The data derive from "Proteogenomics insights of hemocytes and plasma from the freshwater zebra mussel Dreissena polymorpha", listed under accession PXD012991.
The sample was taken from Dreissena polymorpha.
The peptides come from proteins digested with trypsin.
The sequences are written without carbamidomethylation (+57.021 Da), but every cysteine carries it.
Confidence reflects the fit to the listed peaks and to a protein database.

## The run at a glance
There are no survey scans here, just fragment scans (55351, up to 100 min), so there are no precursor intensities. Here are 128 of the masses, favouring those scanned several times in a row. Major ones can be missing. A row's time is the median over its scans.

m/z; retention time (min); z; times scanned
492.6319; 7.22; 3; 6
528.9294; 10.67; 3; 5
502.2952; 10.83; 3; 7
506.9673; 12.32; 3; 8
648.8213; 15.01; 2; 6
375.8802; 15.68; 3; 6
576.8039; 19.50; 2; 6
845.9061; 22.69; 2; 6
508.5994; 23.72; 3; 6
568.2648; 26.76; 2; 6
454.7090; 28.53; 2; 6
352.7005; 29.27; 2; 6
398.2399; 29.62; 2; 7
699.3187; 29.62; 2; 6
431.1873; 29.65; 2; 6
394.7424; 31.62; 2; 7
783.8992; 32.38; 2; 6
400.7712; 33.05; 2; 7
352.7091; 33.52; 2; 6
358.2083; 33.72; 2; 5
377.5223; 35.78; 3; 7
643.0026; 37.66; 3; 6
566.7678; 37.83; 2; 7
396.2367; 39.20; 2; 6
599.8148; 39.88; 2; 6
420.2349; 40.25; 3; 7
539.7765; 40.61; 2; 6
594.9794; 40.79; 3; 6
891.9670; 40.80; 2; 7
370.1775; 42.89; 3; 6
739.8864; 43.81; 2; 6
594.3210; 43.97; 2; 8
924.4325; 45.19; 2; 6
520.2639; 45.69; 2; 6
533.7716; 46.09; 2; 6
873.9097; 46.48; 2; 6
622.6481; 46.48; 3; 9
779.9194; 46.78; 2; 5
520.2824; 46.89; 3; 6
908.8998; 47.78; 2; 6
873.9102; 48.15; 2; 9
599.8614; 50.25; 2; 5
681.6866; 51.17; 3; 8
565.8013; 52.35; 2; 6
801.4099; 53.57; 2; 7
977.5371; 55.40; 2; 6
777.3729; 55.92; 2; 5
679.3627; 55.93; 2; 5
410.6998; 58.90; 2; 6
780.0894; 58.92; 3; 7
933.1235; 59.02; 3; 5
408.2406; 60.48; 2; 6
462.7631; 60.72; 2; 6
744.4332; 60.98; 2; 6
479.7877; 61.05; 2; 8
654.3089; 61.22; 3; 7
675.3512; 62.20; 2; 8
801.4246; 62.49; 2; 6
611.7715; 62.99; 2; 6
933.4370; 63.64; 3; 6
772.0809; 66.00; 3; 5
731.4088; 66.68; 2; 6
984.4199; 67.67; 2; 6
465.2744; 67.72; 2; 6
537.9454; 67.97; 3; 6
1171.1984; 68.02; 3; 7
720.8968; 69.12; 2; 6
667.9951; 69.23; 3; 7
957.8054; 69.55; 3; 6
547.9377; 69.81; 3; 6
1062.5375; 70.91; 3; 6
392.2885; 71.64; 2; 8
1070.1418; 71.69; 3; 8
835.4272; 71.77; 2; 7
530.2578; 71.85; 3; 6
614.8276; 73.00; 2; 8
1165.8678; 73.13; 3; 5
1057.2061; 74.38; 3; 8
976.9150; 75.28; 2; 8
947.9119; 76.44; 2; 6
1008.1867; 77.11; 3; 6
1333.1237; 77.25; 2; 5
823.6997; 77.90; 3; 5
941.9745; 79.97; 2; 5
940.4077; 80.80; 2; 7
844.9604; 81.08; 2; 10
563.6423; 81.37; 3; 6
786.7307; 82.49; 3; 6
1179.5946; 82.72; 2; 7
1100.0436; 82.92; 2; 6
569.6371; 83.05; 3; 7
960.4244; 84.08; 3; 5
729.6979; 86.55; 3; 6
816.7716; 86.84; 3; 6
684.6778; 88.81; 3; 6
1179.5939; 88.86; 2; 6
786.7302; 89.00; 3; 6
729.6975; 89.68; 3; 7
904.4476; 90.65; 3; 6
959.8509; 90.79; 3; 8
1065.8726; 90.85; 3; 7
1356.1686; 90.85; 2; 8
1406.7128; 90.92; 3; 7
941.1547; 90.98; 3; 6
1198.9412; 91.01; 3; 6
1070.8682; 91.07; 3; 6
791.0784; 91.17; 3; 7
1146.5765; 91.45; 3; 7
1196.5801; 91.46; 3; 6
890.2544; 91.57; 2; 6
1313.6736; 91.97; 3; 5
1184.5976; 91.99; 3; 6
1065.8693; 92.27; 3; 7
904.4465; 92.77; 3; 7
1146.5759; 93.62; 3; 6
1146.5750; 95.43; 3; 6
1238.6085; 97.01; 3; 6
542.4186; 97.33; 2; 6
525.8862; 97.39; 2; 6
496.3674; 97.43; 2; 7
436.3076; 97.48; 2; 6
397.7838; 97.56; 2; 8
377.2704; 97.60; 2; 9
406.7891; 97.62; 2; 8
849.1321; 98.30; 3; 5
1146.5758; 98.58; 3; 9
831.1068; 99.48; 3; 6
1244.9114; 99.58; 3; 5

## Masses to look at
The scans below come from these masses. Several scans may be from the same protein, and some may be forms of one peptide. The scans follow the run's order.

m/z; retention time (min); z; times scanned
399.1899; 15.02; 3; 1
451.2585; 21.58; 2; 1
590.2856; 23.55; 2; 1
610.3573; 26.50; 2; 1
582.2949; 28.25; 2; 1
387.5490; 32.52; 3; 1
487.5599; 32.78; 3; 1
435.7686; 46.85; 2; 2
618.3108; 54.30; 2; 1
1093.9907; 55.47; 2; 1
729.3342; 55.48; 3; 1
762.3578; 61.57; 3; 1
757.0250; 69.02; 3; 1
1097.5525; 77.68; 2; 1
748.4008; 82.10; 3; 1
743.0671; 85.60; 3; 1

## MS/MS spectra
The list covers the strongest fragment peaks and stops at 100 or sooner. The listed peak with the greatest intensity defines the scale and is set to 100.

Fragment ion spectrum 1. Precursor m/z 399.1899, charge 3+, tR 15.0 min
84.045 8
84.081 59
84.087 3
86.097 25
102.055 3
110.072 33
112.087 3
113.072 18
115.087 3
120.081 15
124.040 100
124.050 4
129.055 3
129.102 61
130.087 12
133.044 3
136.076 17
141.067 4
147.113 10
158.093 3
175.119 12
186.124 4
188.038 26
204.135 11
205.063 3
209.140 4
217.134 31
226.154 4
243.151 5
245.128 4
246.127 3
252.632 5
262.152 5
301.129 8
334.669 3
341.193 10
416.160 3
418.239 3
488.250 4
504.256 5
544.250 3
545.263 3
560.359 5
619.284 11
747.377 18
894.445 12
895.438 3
Fragment ions:
  129.102 y1-H2O
  84.081 Imm-K-NH3
  110.072 Imm-H
  747.377 y6
  136.076 Imm-Y
  120.081 Imm-F
  894.445 y7
  130.087 y1-NH3
  619.284 y5
  204.135 y2
  147.113 y1
  341.193 y3
  504.256 y4
  252.632 y4²⁺
  186.124 y2-H2O
  141.067 b2-CH4SO
  488.250 PFKD internal
  205.063 b2
  544.250 KDYH internal
Hits:
  GM(+15.99)PFKDYHGK (high, 99%)
Source protein: Large ribosomal subunit protein eL21 (DPMN_107316, A0A9D4QJP1)

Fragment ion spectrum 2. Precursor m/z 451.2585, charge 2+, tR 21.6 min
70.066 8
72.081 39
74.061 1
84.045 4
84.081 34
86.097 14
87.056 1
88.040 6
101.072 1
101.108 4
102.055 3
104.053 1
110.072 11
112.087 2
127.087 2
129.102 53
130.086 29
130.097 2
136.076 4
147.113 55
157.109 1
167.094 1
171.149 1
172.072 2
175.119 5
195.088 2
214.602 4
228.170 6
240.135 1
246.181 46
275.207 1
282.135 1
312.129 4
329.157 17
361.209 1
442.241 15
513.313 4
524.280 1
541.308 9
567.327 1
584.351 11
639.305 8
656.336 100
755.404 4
Fragment ions:
  656.336 b6
  147.113 y1
  129.102 y1-H2O
  246.181 y2
  72.081 Imm-V
  84.081 Imm-K-NH3
  130.086 y1-NH3
  329.157 b3
  442.241 b4
  86.097 Imm-L/I
  541.308 b5
  639.305 b6-NH3
  88.040 Imm-D
  228.170 y2-H2O
  513.313 a5
  755.404 b7
  312.129 b3-NH3
  101.108 Imm-K
  112.087 Imm-R-NH3
  361.209 y3
  524.280 b5-NH3
Hits:
  RGDIVDVK (high, 99%)
Source protein: Large ribosomal subunit protein eL21 (DPMN_107316, A0A9D4QJP1)

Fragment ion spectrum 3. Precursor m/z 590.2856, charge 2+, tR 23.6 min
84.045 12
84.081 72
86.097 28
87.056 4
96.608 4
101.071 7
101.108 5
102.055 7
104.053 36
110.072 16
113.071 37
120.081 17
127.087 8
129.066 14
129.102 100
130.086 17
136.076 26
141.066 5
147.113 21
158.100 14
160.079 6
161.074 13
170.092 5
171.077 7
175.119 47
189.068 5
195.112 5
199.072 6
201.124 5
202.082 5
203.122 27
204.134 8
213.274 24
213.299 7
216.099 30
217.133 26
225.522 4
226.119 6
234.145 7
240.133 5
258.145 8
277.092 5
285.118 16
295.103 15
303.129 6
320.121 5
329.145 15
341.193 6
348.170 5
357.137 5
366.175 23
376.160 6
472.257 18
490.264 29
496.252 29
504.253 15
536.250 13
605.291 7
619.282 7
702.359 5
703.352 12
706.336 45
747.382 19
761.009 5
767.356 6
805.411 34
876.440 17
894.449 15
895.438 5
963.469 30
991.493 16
Relative to scan 1, the neutral mass is about 15.99 Da lighter. Shared peaks include that scan's y1, y2, y3, y4, y5, y6 and y7. Shifted by that mass: that scan's b2 to 189.068.
Fragment ions:
  129.102 y1-H2O
  84.081 Imm-K-NH3
  104.053 Imm-M
  496.252 y8²⁺
  136.076 Imm-Y
  147.113 y1
  747.382 y6
  876.440 y7-H2O
  130.086 y1-NH3
  120.081 Imm-F
  110.072 Imm-H
  991.493 y8
  504.253 y4
  894.449 y7
  161.074 a2
  204.134 y2
  619.282 y5
  341.193 y3
  189.068 b2
  101.108 Imm-K
Hits:
  GMPFKDYHGK (high, 99%)
Source protein: Large ribosomal subunit protein eL21 (DPMN_107316, A0A9D4QJP1)

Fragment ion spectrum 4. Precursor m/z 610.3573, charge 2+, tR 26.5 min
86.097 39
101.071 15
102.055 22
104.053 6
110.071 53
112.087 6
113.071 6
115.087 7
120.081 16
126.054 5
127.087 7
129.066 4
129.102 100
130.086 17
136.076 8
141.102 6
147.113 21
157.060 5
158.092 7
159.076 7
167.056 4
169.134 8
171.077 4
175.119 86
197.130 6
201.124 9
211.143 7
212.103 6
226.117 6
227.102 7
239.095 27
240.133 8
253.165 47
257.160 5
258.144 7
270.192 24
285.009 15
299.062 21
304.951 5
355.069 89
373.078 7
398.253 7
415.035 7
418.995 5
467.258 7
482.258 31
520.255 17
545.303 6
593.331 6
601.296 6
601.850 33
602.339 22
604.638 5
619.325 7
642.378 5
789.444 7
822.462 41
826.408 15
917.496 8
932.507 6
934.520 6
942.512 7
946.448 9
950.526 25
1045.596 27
Fragment ions:
  175.119 y1
  253.165 b2-NH3
  822.462 y6
  86.097 Imm-L/I
  601.850 p-NH3²⁺
  1045.596 b8
  950.526 y7
  270.192 b2
  520.255 QPFF internal
  120.081 Imm-F
  101.071 Imm-Q
  917.496 b7
  398.253 b3
  789.444 b6
  467.258 y7-NH3²⁺
  158.092 y1-NH3
  112.087 Imm-R-NH3
  545.303 y8-NH3²⁺
  642.378 b5
Hits:
  LRQPFFQKR (high, 99%)
Source protein: SET protein (DPMN_149812, A0A9D4FEH6)

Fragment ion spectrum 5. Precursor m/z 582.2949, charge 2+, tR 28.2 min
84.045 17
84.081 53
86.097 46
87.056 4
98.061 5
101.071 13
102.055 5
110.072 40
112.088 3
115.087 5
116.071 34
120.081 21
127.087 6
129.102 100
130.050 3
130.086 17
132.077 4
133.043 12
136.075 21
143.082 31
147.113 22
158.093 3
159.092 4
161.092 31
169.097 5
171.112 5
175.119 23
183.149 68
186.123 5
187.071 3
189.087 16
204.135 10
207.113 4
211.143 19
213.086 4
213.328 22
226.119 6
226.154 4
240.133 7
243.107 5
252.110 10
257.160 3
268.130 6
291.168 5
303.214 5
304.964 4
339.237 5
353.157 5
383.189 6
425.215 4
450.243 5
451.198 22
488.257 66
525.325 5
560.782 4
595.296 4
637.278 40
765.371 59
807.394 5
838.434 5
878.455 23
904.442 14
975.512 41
Fragment ions:
  129.102 y1-H2O
  488.257 y8²⁺
  765.371 y6
  84.081 Imm-K-NH3
  86.097 Imm-L/I
  975.512 y8
  637.278 y5
  161.092 a2
  878.455 y7
  147.113 y1
  451.198 y4
  130.086 y1-NH3
  189.087 b2
  133.043 Imm-C(cam)
  204.135 y2
  268.130 b3-H2O
  383.189 y6²⁺
  339.237 PIK internal
  291.168 y3
  186.123 y2-H2O
  159.092 Imm-W
Hits:
  STPIKWCSGK (fairly high, 90%)
Source protein: SET protein (DPMN_149812, A0A9D4FEH6)

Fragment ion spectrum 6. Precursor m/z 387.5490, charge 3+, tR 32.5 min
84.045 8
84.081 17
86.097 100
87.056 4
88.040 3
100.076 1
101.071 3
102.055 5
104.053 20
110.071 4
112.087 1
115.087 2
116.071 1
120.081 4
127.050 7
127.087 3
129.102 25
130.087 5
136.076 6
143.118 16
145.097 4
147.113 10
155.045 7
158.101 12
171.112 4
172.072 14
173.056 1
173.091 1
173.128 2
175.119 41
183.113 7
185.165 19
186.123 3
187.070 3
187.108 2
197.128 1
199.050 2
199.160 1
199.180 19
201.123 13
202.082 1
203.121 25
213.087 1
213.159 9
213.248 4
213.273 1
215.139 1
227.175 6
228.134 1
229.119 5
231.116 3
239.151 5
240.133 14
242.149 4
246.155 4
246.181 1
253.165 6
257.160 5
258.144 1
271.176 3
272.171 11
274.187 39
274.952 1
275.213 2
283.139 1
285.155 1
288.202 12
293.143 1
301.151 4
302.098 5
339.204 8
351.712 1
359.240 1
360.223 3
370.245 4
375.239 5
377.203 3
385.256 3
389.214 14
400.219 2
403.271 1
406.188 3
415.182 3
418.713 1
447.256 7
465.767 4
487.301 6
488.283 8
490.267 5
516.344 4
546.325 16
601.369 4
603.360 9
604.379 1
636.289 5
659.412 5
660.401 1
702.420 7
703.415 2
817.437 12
Fragment ions:
  86.097 Imm-L/I
  203.121 a2
  129.102 y1-H2O
  104.053 Imm-M
  84.081 Imm-K-NH3
  817.437 y7
  147.113 y1
  84.045 Imm-E-H2O
  702.420 y6
  102.055 Imm-E
  302.098 DGE internal
  130.087 y1-NH3
  516.344 y4
  465.767 y8²⁺
  370.245 IQK internal
  415.182 LDGE internal
  101.071 Imm-Q
  385.256 y3-H2O
  231.116 b2
  88.040 Imm-D
  400.219 y7-H2O²⁺
  351.712 y6²⁺
  403.271 y3
Hits:
  MVLDGEIQKK (high, 99%)
Source protein: Saccharopine dehydrogenase (NAD(+), L-glutamate-forming) (DPMN_016854, A0A9D4S7J8)

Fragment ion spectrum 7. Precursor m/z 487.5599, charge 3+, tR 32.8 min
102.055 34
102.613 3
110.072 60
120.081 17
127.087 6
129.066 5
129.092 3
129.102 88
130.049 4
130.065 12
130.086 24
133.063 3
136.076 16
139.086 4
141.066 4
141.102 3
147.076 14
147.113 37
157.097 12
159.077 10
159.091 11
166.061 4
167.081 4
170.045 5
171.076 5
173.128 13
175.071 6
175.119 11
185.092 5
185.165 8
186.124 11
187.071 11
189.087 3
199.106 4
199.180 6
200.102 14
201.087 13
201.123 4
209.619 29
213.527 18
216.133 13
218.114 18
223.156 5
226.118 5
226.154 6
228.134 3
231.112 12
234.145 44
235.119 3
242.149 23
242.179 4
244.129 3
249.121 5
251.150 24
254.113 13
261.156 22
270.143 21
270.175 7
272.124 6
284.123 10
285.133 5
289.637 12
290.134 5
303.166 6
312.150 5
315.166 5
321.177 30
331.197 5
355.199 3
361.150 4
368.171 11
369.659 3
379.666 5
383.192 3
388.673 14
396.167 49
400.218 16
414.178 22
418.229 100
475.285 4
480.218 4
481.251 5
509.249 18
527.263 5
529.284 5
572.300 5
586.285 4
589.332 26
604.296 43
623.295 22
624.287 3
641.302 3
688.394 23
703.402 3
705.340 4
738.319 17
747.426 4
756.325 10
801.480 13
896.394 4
Fragment ions:
  418.229 y4
  129.102 y1-H2O
  110.072 Imm-H
  396.167 b3-H2O
  234.145 y2
  604.296 y6
  147.113 y1
  102.055 a1
  321.177 y3
  209.619 y4²⁺
  130.086 y1-NH3
  251.150 HL internal
  414.178 b3
  623.295 b5-H2O
  509.249 b4-H2O
  120.081 Imm-F
  738.319 b6-H2O
  400.218 y4-H2O
  147.076 SS-CO internal
  216.133 y2-H2O
  254.113 PSS-H2O internal
  157.097 PS-CO internal
  187.071 GE internal
  159.077 TG internal
  284.123 GEP internal
  756.325 b6
  175.071 SS internal
  272.124 PSS internal
  303.166 y3-H2O
  285.133 FH internal
  223.156 HL-CO internal
  527.263 b4
  312.150 b5-H2O²⁺
  185.092 PS internal
  249.121 a2
  896.394 b8-H2O
  480.218 HLND internal
  586.285 y6-H2O
  141.066 TG-H2O internal
  167.081 PS-H2O internal
  705.340 y7
  369.659 b6-H2O²⁺
  641.302 b5
  228.134 LN internal
  624.287 b5-NH3
Hits:
  EFHLNDTGEPSSK (high, 99%)
Source protein: SET protein (DPMN_149812, A0A9D4FEH6)

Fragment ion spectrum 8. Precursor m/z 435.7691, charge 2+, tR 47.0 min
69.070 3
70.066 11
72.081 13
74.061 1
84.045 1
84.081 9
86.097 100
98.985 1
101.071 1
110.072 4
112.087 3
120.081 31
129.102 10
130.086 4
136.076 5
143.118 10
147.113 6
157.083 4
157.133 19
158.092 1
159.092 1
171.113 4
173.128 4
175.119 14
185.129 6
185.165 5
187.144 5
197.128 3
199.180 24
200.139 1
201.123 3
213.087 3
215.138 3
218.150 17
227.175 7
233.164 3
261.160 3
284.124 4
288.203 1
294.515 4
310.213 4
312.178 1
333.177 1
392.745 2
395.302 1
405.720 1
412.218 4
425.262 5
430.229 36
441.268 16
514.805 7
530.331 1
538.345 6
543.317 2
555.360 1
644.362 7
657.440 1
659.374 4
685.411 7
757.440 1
Fragment ions:
  86.097 Imm-L/I
  430.229 y4
  199.180 a2
  218.150 y2
  70.066 Imm-P
  129.102 y1-H2O
  84.081 Imm-K-NH3
  644.362 y6
  227.175 b2
  147.113 y1
  187.144 LT-CO internal
  284.124 PDA internal
  130.086 y1-NH3
  412.218 y4-H2O
  310.213 b3-H2O
  215.138 LT internal
  213.087 PD internal
  197.128 LT-H2O internal
  201.123 y2-NH3
  543.317 y5
  200.139 y2-H2O
  74.061 Imm-T
  757.440 y7
  333.177 y3
Hits:
  ILTIPDAK (high, 99%)
Source protein: Saccharopine dehydrogenase (NAD(+), L-glutamate-forming) (DPMN_016854, A0A9D4S7J8)

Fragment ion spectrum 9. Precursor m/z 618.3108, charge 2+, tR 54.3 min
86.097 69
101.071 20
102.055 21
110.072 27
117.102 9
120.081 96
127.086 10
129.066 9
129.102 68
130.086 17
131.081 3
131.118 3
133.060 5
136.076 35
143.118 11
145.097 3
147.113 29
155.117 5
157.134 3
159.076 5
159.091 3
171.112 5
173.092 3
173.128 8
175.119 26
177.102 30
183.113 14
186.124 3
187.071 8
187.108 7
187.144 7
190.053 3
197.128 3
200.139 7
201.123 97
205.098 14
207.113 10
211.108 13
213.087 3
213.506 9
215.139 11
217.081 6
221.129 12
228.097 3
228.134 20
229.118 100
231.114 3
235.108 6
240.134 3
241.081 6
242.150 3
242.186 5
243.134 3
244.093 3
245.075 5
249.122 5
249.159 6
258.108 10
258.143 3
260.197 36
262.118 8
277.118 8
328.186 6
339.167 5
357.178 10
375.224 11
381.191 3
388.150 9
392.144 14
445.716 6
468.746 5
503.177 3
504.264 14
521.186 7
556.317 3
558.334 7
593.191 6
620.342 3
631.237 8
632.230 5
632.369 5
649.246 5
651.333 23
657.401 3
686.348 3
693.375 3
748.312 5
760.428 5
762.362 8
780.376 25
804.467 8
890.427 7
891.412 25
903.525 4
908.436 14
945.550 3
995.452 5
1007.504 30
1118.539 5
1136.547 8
Fragment ions:
  229.118 b2
  201.123 a2
  120.081 Imm-F
  86.097 Imm-L/I
  129.102 y1-H2O
  260.197 y2
  1007.504 y8
  147.113 y1
  780.376 y6
  891.412 y7-NH3
  651.333 y5
  102.055 Imm-E
  228.134 VQ internal
  101.071 Imm-Q
  130.086 y1-NH3
  908.436 y7
  392.144 FED internal
  504.264 y4
  211.108 b2-H2O
  375.224 y3
  357.178 EVQ internal
  258.108 QE internal
  762.362 y6-H2O
  277.118 EF internal
  1136.547 y9
  200.139 VQ-CO internal
  521.186 EFED internal
  890.427 y7-H2O
  217.081 ED-CO internal
  445.716 y7-H2O²⁺
  328.186 b3
  242.186 y2-H2O
  249.122 EF-CO internal
  1118.539 y9-H2O
  339.167 EVQ-H2O internal
  245.075 ED internal
Hits:
  VEVQEFEDIK (high, 99%)
Source protein: SET protein (DPMN_149812, A0A9D4FEH6)

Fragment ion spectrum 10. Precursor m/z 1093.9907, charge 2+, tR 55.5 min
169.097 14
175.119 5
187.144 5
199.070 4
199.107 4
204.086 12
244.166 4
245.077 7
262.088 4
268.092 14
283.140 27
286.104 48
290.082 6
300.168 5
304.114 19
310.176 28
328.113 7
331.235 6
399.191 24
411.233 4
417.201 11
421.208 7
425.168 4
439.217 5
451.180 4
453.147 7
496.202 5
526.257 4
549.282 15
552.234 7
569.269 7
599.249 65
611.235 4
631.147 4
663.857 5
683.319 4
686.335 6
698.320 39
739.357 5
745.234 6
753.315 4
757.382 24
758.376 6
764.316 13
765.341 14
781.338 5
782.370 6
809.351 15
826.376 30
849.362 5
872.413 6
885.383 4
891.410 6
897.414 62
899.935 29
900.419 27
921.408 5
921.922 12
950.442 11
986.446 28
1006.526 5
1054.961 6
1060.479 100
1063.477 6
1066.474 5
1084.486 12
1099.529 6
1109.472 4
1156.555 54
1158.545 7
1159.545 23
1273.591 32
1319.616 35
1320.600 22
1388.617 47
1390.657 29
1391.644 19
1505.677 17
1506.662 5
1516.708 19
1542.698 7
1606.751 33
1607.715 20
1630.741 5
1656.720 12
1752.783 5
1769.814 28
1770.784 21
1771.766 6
Fragment ions:
  1156.555 y10
  286.104 b3-H2O
  1319.616 y11
  1606.751 y14
  1390.657 y12
  1769.814 y15
  986.446 y8
  399.191 b4-H2O
  757.382 y6
  304.114 b3
  1505.677 y13
  549.282 y4
  1084.486 p-H2O²⁺
  417.201 b4
  1099.529 y9
  686.335 y5
  872.413 y7
  849.362 b8-H2O
  175.119 y1
  739.357 y6-H2O
  1752.783 y15-NH3
  451.180 YTDA internal
  885.383 y15²⁺
Hits:
  DSTIYTDAYGINDAHTCIR as its M+1 isotope (high, 99%)
Source protein: Saccharopine dehydrogenase (NAD(+), L-glutamate-forming) (DPMN_016854, A0A9D4S7J8)

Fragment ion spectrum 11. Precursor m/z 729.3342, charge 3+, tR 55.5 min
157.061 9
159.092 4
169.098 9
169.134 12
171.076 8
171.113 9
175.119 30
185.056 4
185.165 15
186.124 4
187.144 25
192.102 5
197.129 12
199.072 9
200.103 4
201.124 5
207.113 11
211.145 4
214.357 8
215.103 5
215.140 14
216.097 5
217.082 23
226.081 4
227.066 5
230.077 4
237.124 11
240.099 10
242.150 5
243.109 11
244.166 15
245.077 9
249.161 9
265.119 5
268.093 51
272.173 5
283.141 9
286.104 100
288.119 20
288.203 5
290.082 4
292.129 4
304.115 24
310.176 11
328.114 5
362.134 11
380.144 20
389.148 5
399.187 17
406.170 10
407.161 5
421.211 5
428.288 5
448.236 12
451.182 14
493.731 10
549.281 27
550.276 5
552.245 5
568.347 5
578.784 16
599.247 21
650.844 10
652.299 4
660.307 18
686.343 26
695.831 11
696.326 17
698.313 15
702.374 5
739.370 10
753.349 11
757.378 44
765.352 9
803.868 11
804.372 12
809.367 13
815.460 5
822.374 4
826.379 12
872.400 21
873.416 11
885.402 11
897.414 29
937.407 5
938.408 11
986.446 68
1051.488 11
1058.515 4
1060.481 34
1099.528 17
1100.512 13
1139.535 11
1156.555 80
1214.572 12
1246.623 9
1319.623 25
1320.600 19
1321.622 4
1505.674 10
Fragment ions:
  286.104 b3-H2O
  1156.555 y10
  986.446 y8
  757.378 y6
  175.119 y1
  549.281 y4
  686.343 y5
  187.144 TI-CO internal
  1319.623 y11
  304.115 b3
  217.082 TD internal
  872.400 y7
  288.119 TDA internal
  380.144 YTD internal
  660.307 y11²⁺
  399.187 b4-H2O
  1099.528 y9
  696.326 y12²⁺ isotope
  578.784 y10²⁺
  215.140 TI internal
  451.182 YTDA internal
  804.372 y14²⁺ isotope
  448.236 y3
  197.129 TI-H2O internal
  803.868 y14²⁺
  237.124 YT-CO internal
  362.134 YTD-H2O internal
  695.831 y12²⁺
  885.402 y15²⁺
  753.349 y13²⁺
  1139.535 y10-NH3
  1505.674 y13
  493.731 y8²⁺
  739.370 y6-H2O
  199.072 TD-H2O internal
  171.113 GI internal
  550.276 y9²⁺
  265.119 YT internal
  288.203 y2
  230.077 ND internal
  292.129 AYG internal
  185.056 b2-H2O
Hits:
  DSTIYTDAYGINDAHTCIR (high, 99%)
Source protein: Saccharopine dehydrogenase (NAD(+), L-glutamate-forming) (DPMN_016854, A0A9D4S7J8)

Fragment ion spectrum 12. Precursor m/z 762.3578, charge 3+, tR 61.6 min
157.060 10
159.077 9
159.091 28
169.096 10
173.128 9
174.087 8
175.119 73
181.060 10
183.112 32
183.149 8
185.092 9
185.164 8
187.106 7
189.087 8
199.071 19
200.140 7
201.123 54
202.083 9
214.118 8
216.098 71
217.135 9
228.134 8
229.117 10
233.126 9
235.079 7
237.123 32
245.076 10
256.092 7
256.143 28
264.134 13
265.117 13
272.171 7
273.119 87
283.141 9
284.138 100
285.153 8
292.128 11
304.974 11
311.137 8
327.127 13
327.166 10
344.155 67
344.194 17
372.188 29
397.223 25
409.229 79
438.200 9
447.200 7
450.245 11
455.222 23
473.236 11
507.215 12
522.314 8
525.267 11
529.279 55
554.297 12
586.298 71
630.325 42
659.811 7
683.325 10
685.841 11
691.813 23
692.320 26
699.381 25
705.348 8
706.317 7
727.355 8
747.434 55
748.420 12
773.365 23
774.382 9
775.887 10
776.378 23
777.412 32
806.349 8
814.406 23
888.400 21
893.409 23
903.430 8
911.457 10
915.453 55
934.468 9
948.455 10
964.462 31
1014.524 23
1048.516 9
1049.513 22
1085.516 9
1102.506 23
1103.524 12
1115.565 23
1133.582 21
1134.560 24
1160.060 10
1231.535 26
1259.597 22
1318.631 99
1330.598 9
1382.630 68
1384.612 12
Fragment ions:
  1318.631 y12-CH4SO
  409.229 y3
  175.119 y1
  216.098 b2
  1382.630 y12
  344.155 b3
  747.434 y6
  964.462 y8
  159.091 Imm-W
  692.320 y12²⁺ isotope
  397.223 PWL internal
  691.813 y12²⁺
  199.071 b2-NH3
  327.127 b3-NH3
  507.215 b4
  903.430 b7
  522.314 y4
  447.200 YPW internal
Hits:
  SQQYPWLPSSM(+15.99)GCPQLPHR (high, 99%)
Source protein: a variant or close relative of Saccharopine dehydrogenase (NAD(+), L-glutamate-forming) (DPMN_016854, A0A9D4S7J8)
Likely co-fragmented peptide: EVNGDEFYVEDVDGEHGAFR, 3+, precursor 762.00. Ions: b2 229.117, y4 450.245, y7 773.365, y8 888.400, y11 1231.535, y12 1330.598

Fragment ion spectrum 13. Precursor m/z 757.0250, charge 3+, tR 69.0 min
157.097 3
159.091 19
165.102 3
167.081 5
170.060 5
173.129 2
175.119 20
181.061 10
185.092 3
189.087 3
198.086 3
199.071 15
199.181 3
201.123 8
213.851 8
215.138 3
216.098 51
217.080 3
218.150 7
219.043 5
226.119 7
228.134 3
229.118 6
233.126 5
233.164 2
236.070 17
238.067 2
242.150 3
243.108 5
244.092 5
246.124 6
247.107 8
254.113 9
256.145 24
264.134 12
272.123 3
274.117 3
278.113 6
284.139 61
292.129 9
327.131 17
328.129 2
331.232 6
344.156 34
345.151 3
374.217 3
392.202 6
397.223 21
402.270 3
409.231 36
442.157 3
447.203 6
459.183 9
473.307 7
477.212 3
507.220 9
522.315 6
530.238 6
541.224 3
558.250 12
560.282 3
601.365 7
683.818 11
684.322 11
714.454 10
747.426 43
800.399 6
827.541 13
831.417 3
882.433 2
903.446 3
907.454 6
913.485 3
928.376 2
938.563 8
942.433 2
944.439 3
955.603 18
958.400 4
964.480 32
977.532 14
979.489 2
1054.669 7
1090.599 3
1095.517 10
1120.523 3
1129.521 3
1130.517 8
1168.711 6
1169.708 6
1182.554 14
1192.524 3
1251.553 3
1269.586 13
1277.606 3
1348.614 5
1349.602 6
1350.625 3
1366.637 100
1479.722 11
Compared with scan 12, the neutral mass is about 16.00 Da lighter. Shared peaks include scan 12's b2, b3, b4, y1, y3, y4, y6 and y8. Shifted by that mass, divided by the ion's charge: that scan's y12 to 1366.637, y12²⁺ to 683.818.
Fragment ions:
  1366.637 y12
  284.139 PW internal
  216.098 b2
  747.426 y6
  409.231 y3
  344.156 b3
  964.480 y8
  256.145 PW-CO internal
  397.223 PWL internal
  175.119 y1
  159.091 Imm-W
  327.131 b3-NH3
  199.071 b2-NH3
  1182.554 y10
  1269.586 y11
  264.134 QY-CO internal
  684.322 y12²⁺ isotope
  1479.722 y13
  683.818 y12²⁺
  1095.517 y9
  254.113 PSS-H2O internal
  507.220 b4
  292.129 QY internal
  226.119 PQ internal
  522.315 y4
  907.454 y7
  1349.602 y12-NH3
  447.203 YPW internal
  392.202 y3-NH3
  167.081 PS-H2O internal
  1348.614 y12-H2O
  374.217 y6²⁺
  242.150 QL internal
  272.123 PSS internal
  157.097 PS-CO internal
  198.086 b2-H2O
  185.092 PS internal
Hits:
  SQQYPWLPSSMGCPQLPHR (high, 99%)
Source protein: a variant or close relative of Saccharopine dehydrogenase (NAD(+), L-glutamate-forming) (DPMN_016854, A0A9D4S7J8)

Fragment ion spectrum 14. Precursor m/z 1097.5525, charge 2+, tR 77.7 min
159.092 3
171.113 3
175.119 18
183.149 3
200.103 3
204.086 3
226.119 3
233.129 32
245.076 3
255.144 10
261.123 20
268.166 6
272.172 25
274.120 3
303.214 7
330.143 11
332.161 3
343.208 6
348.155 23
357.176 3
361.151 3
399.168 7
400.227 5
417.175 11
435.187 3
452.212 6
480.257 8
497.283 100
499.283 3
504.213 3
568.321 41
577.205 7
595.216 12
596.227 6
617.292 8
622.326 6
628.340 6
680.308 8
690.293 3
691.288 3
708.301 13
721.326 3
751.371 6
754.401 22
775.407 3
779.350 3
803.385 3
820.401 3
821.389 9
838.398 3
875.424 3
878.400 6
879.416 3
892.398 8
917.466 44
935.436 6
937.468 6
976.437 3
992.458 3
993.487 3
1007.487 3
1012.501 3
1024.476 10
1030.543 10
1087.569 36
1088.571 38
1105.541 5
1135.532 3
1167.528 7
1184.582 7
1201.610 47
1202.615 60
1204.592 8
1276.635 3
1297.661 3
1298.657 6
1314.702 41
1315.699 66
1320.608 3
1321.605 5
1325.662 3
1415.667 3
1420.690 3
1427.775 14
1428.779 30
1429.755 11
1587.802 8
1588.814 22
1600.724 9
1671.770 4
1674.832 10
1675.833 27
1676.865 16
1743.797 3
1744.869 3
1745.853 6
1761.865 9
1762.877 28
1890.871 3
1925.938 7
Fragment ions:
  497.283 y5
  1315.699 y12 isotope
  1202.615 y11 isotope
  1201.610 y11
  917.466 y8
  1314.702 y12
  568.321 y6
  1088.571 y10 isotope
  1087.569 y10
  233.129 PY-CO internal
  1428.779 y13 isotope
  1762.877 y16 isotope
  1675.833 y15 isotope
  272.172 y2
  348.155 PYS internal
  754.401 y7
  1588.814 y14 isotope
  261.123 PY internal
  175.119 y1
  1427.775 y13
  708.301 PYSSCI internal
  595.216 PYSSC internal
  330.143 PYS-H2O internal
  255.144 y2-NH3
  1674.832 y15
  1030.543 y9
  1761.865 y16
  1587.802 y14
  480.257 y5-NH3
  1184.582 y11-NH3
  1298.657 y12-NH3 isotope
  878.400 b8
  268.166 b3
  343.208 y3
  400.227 y4
  1105.541 b10
  1420.690 b13-H2O
  1297.661 y12-NH3
  159.092 Imm-W
  1744.869 y16-NH3
  274.120 CI internal
  435.187 PYSS internal
  171.113 b2
  332.161 APY internal
  226.119 APG internal
  361.151 SCI internal
Hits:
  VAPYSSCIINGIYWAPGAPR as its M+2 isotope (medium, 70%)
  VAPYSSCIIN(+0.98)GIYWAPGAPR as its M+1 isotope (very low, 30%)
Source protein: Saccharopine dehydrogenase (NAD(+), L-glutamate-forming) (DPMN_016854, A0A9D4S7J8)

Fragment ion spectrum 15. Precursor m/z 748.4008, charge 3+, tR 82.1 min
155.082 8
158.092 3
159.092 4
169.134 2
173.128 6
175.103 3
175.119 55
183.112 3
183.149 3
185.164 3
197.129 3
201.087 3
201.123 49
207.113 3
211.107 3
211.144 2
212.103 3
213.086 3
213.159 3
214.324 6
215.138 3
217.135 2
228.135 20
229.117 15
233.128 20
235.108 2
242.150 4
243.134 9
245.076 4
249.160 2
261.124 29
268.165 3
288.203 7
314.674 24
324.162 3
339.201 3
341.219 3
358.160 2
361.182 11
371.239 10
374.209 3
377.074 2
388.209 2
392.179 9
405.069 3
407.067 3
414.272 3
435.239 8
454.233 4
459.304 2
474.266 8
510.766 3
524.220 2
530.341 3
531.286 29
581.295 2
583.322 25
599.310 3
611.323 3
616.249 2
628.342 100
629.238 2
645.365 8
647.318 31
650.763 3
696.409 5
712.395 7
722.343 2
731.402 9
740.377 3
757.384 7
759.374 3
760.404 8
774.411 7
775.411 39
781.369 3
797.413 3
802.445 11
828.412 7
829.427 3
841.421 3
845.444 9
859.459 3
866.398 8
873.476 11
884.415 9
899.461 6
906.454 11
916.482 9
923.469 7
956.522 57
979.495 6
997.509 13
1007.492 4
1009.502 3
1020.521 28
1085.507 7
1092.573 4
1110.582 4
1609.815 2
Fragment ions:
  956.522 y8-CH4SO
  175.119 y1
  647.318 y5
  1020.521 y8
  583.322 y5-CH4SO
  997.509 b9
  371.239 y3-CH4SO
  884.415 b8
  760.404 y6
  435.239 y3
  866.398 b8-H2O
  923.469 y7
  979.495 b9-H2O
  696.409 y6-CH4SO
  1092.573 b10-H2O
  1110.582 b10
  324.162 y5²⁺
  374.209 LPY internal
  201.087 b2
  158.092 y1-NH3
  510.766 y8²⁺
Hits:
  EATKYFGSLLLPYIPDIM(+15.99)R (high, 99%)
Source protein: Saccharopine dehydrogenase (NAD(+), L-glutamate-forming) (DPMN_016854, A0A9D4S7J8)

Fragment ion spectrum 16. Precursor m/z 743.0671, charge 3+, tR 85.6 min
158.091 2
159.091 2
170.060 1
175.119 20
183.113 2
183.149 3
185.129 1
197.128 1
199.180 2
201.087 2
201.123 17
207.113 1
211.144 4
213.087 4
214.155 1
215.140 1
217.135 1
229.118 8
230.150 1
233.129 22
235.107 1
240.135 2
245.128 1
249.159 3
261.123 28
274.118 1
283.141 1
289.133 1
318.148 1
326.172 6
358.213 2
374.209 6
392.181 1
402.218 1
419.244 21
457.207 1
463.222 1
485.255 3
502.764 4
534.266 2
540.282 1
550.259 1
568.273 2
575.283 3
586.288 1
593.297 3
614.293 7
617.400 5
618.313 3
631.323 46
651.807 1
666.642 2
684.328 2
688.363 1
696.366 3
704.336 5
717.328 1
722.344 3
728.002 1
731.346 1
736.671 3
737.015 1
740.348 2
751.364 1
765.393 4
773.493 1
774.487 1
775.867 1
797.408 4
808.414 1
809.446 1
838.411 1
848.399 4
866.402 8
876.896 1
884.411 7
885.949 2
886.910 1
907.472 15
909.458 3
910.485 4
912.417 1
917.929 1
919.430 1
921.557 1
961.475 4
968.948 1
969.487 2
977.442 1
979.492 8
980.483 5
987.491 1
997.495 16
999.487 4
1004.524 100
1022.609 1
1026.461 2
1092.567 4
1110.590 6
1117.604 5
Compared with scan 15, this peptide measures about 16.00 Da lighter. The peaks in common include scan 15's b2, b8, b9, b10 and y1. Shifted by that mass, divided by the ion's charge: that scan's y3 to 419.244, y5 to 631.323, y7 to 907.472, y8 to 1004.524, y8²⁺ to 502.764.
Fragment ions:
  1004.524 y8
  631.323 y5
  261.123 PY internal
  233.129 PY-CO internal
  419.244 y3
  175.119 y1
  201.123 SL internal
  997.495 b9
  907.472 y7
  866.402 b8-H2O
  229.118 DI internal
  979.492 b9-H2O
  884.411 b8
  614.293 y5-NH3
  374.209 LPY internal
  1110.590 b10
  326.172 IPD internal
  1117.604 y9
  980.483 b9-NH3
  502.764 y8²⁺
  1092.567 b10-H2O
  211.144 LP internal
  213.087 PD internal
  575.283 b5-H2O
  183.149 LP-CO internal
  593.297 b5
  722.344 b6-H2O
  201.087 b2
  158.091 y1-NH3
  183.113 SL-H2O internal
  534.266 y4
  586.288 PYIPD internal
  987.491 y8-NH3
  809.446 y14-NH3²⁺
  402.218 y3-NH3
  230.150 TK internal
  540.282 TKYF internal
  289.133 y2-NH3
Hits:
  EATKYFGSLLLPYIPDIMR (high, 99%)
Source protein: Saccharopine dehydrogenase (NAD(+), L-glutamate-forming) (DPMN_016854, A0A9D4S7J8)

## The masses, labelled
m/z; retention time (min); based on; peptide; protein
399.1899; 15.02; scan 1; GM(+15.99)PFKDYHGK; Large ribosomal subunit protein eL21 (A0A9D4QJP1)
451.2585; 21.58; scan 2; RGDIVDVK; Large ribosomal subunit protein eL21 (A0A9D4QJP1)
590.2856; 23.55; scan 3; GMPFKDYHGK; Large ribosomal subunit protein eL21 (A0A9D4QJP1)
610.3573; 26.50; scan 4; LRQPFFQKR; SET protein (A0A9D4FEH6)
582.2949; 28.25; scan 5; STPIKWCSGK; SET protein (A0A9D4FEH6)
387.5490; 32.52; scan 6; MVLDGEIQKK; Saccharopine dehydrogenase (NAD(+), L-glutamate-forming) (A0A9D4S7J8)
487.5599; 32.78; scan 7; EFHLNDTGEPSSK; SET protein (A0A9D4FEH6)
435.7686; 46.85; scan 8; ILTIPDAK; Saccharopine dehydrogenase (NAD(+), L-glutamate-forming) (A0A9D4S7J8)
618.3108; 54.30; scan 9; VEVQEFEDIK; SET protein (A0A9D4FEH6)
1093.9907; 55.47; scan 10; DSTIYTDAYGINDAHTCIR as its M+1 isotope; Saccharopine dehydrogenase (NAD(+), L-glutamate-forming) (A0A9D4S7J8)
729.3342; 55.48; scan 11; DSTIYTDAYGINDAHTCIR; Saccharopine dehydrogenase (NAD(+), L-glutamate-forming) (A0A9D4S7J8)
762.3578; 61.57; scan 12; SQQYPWLPSSM(+15.99)GCPQLPHR; a variant or close relative of Saccharopine dehydrogenase (NAD(+), L-glutamate-forming) (A0A9D4S7J8)
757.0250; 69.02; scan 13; SQQYPWLPSSMGCPQLPHR; a variant or close relative of Saccharopine dehydrogenase (NAD(+), L-glutamate-forming) (A0A9D4S7J8)
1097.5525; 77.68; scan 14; VAPYSSCIINGIYWAPGAPR as its M+2 isotope (uncertain); Saccharopine dehydrogenase (NAD(+), L-glutamate-forming) (A0A9D4S7J8)
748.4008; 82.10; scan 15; EATKYFGSLLLPYIPDIM(+15.99)R; Saccharopine dehydrogenase (NAD(+), L-glutamate-forming) (A0A9D4S7J8)
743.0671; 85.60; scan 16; EATKYFGSLLLPYIPDIMR; Saccharopine dehydrogenase (NAD(+), L-glutamate-forming) (A0A9D4S7J8)

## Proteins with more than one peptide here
- Scans 1, 2 and 3: 2 peptides of Large ribosomal subunit protein eL21 (DPMN_107316, A0A9D4QJP1). These scans cover residues 36-43 and 51-60 of its 160 residues.
- Scans 4, 5, 7 and 9: 4 peptides of SET protein (DPMN_149812, A0A9D4FEH6). These scans cover residues 38-46, 85-94 and 117-139 of its 312 residues.
- Scans 6, 8, 10, 11, 12, 13, 14, 15 and 16: 6 peptides of Saccharopine dehydrogenase (NAD(+), L-glutamate-forming) (DPMN_016854, A0A9D4S7J8) or of its close relatives.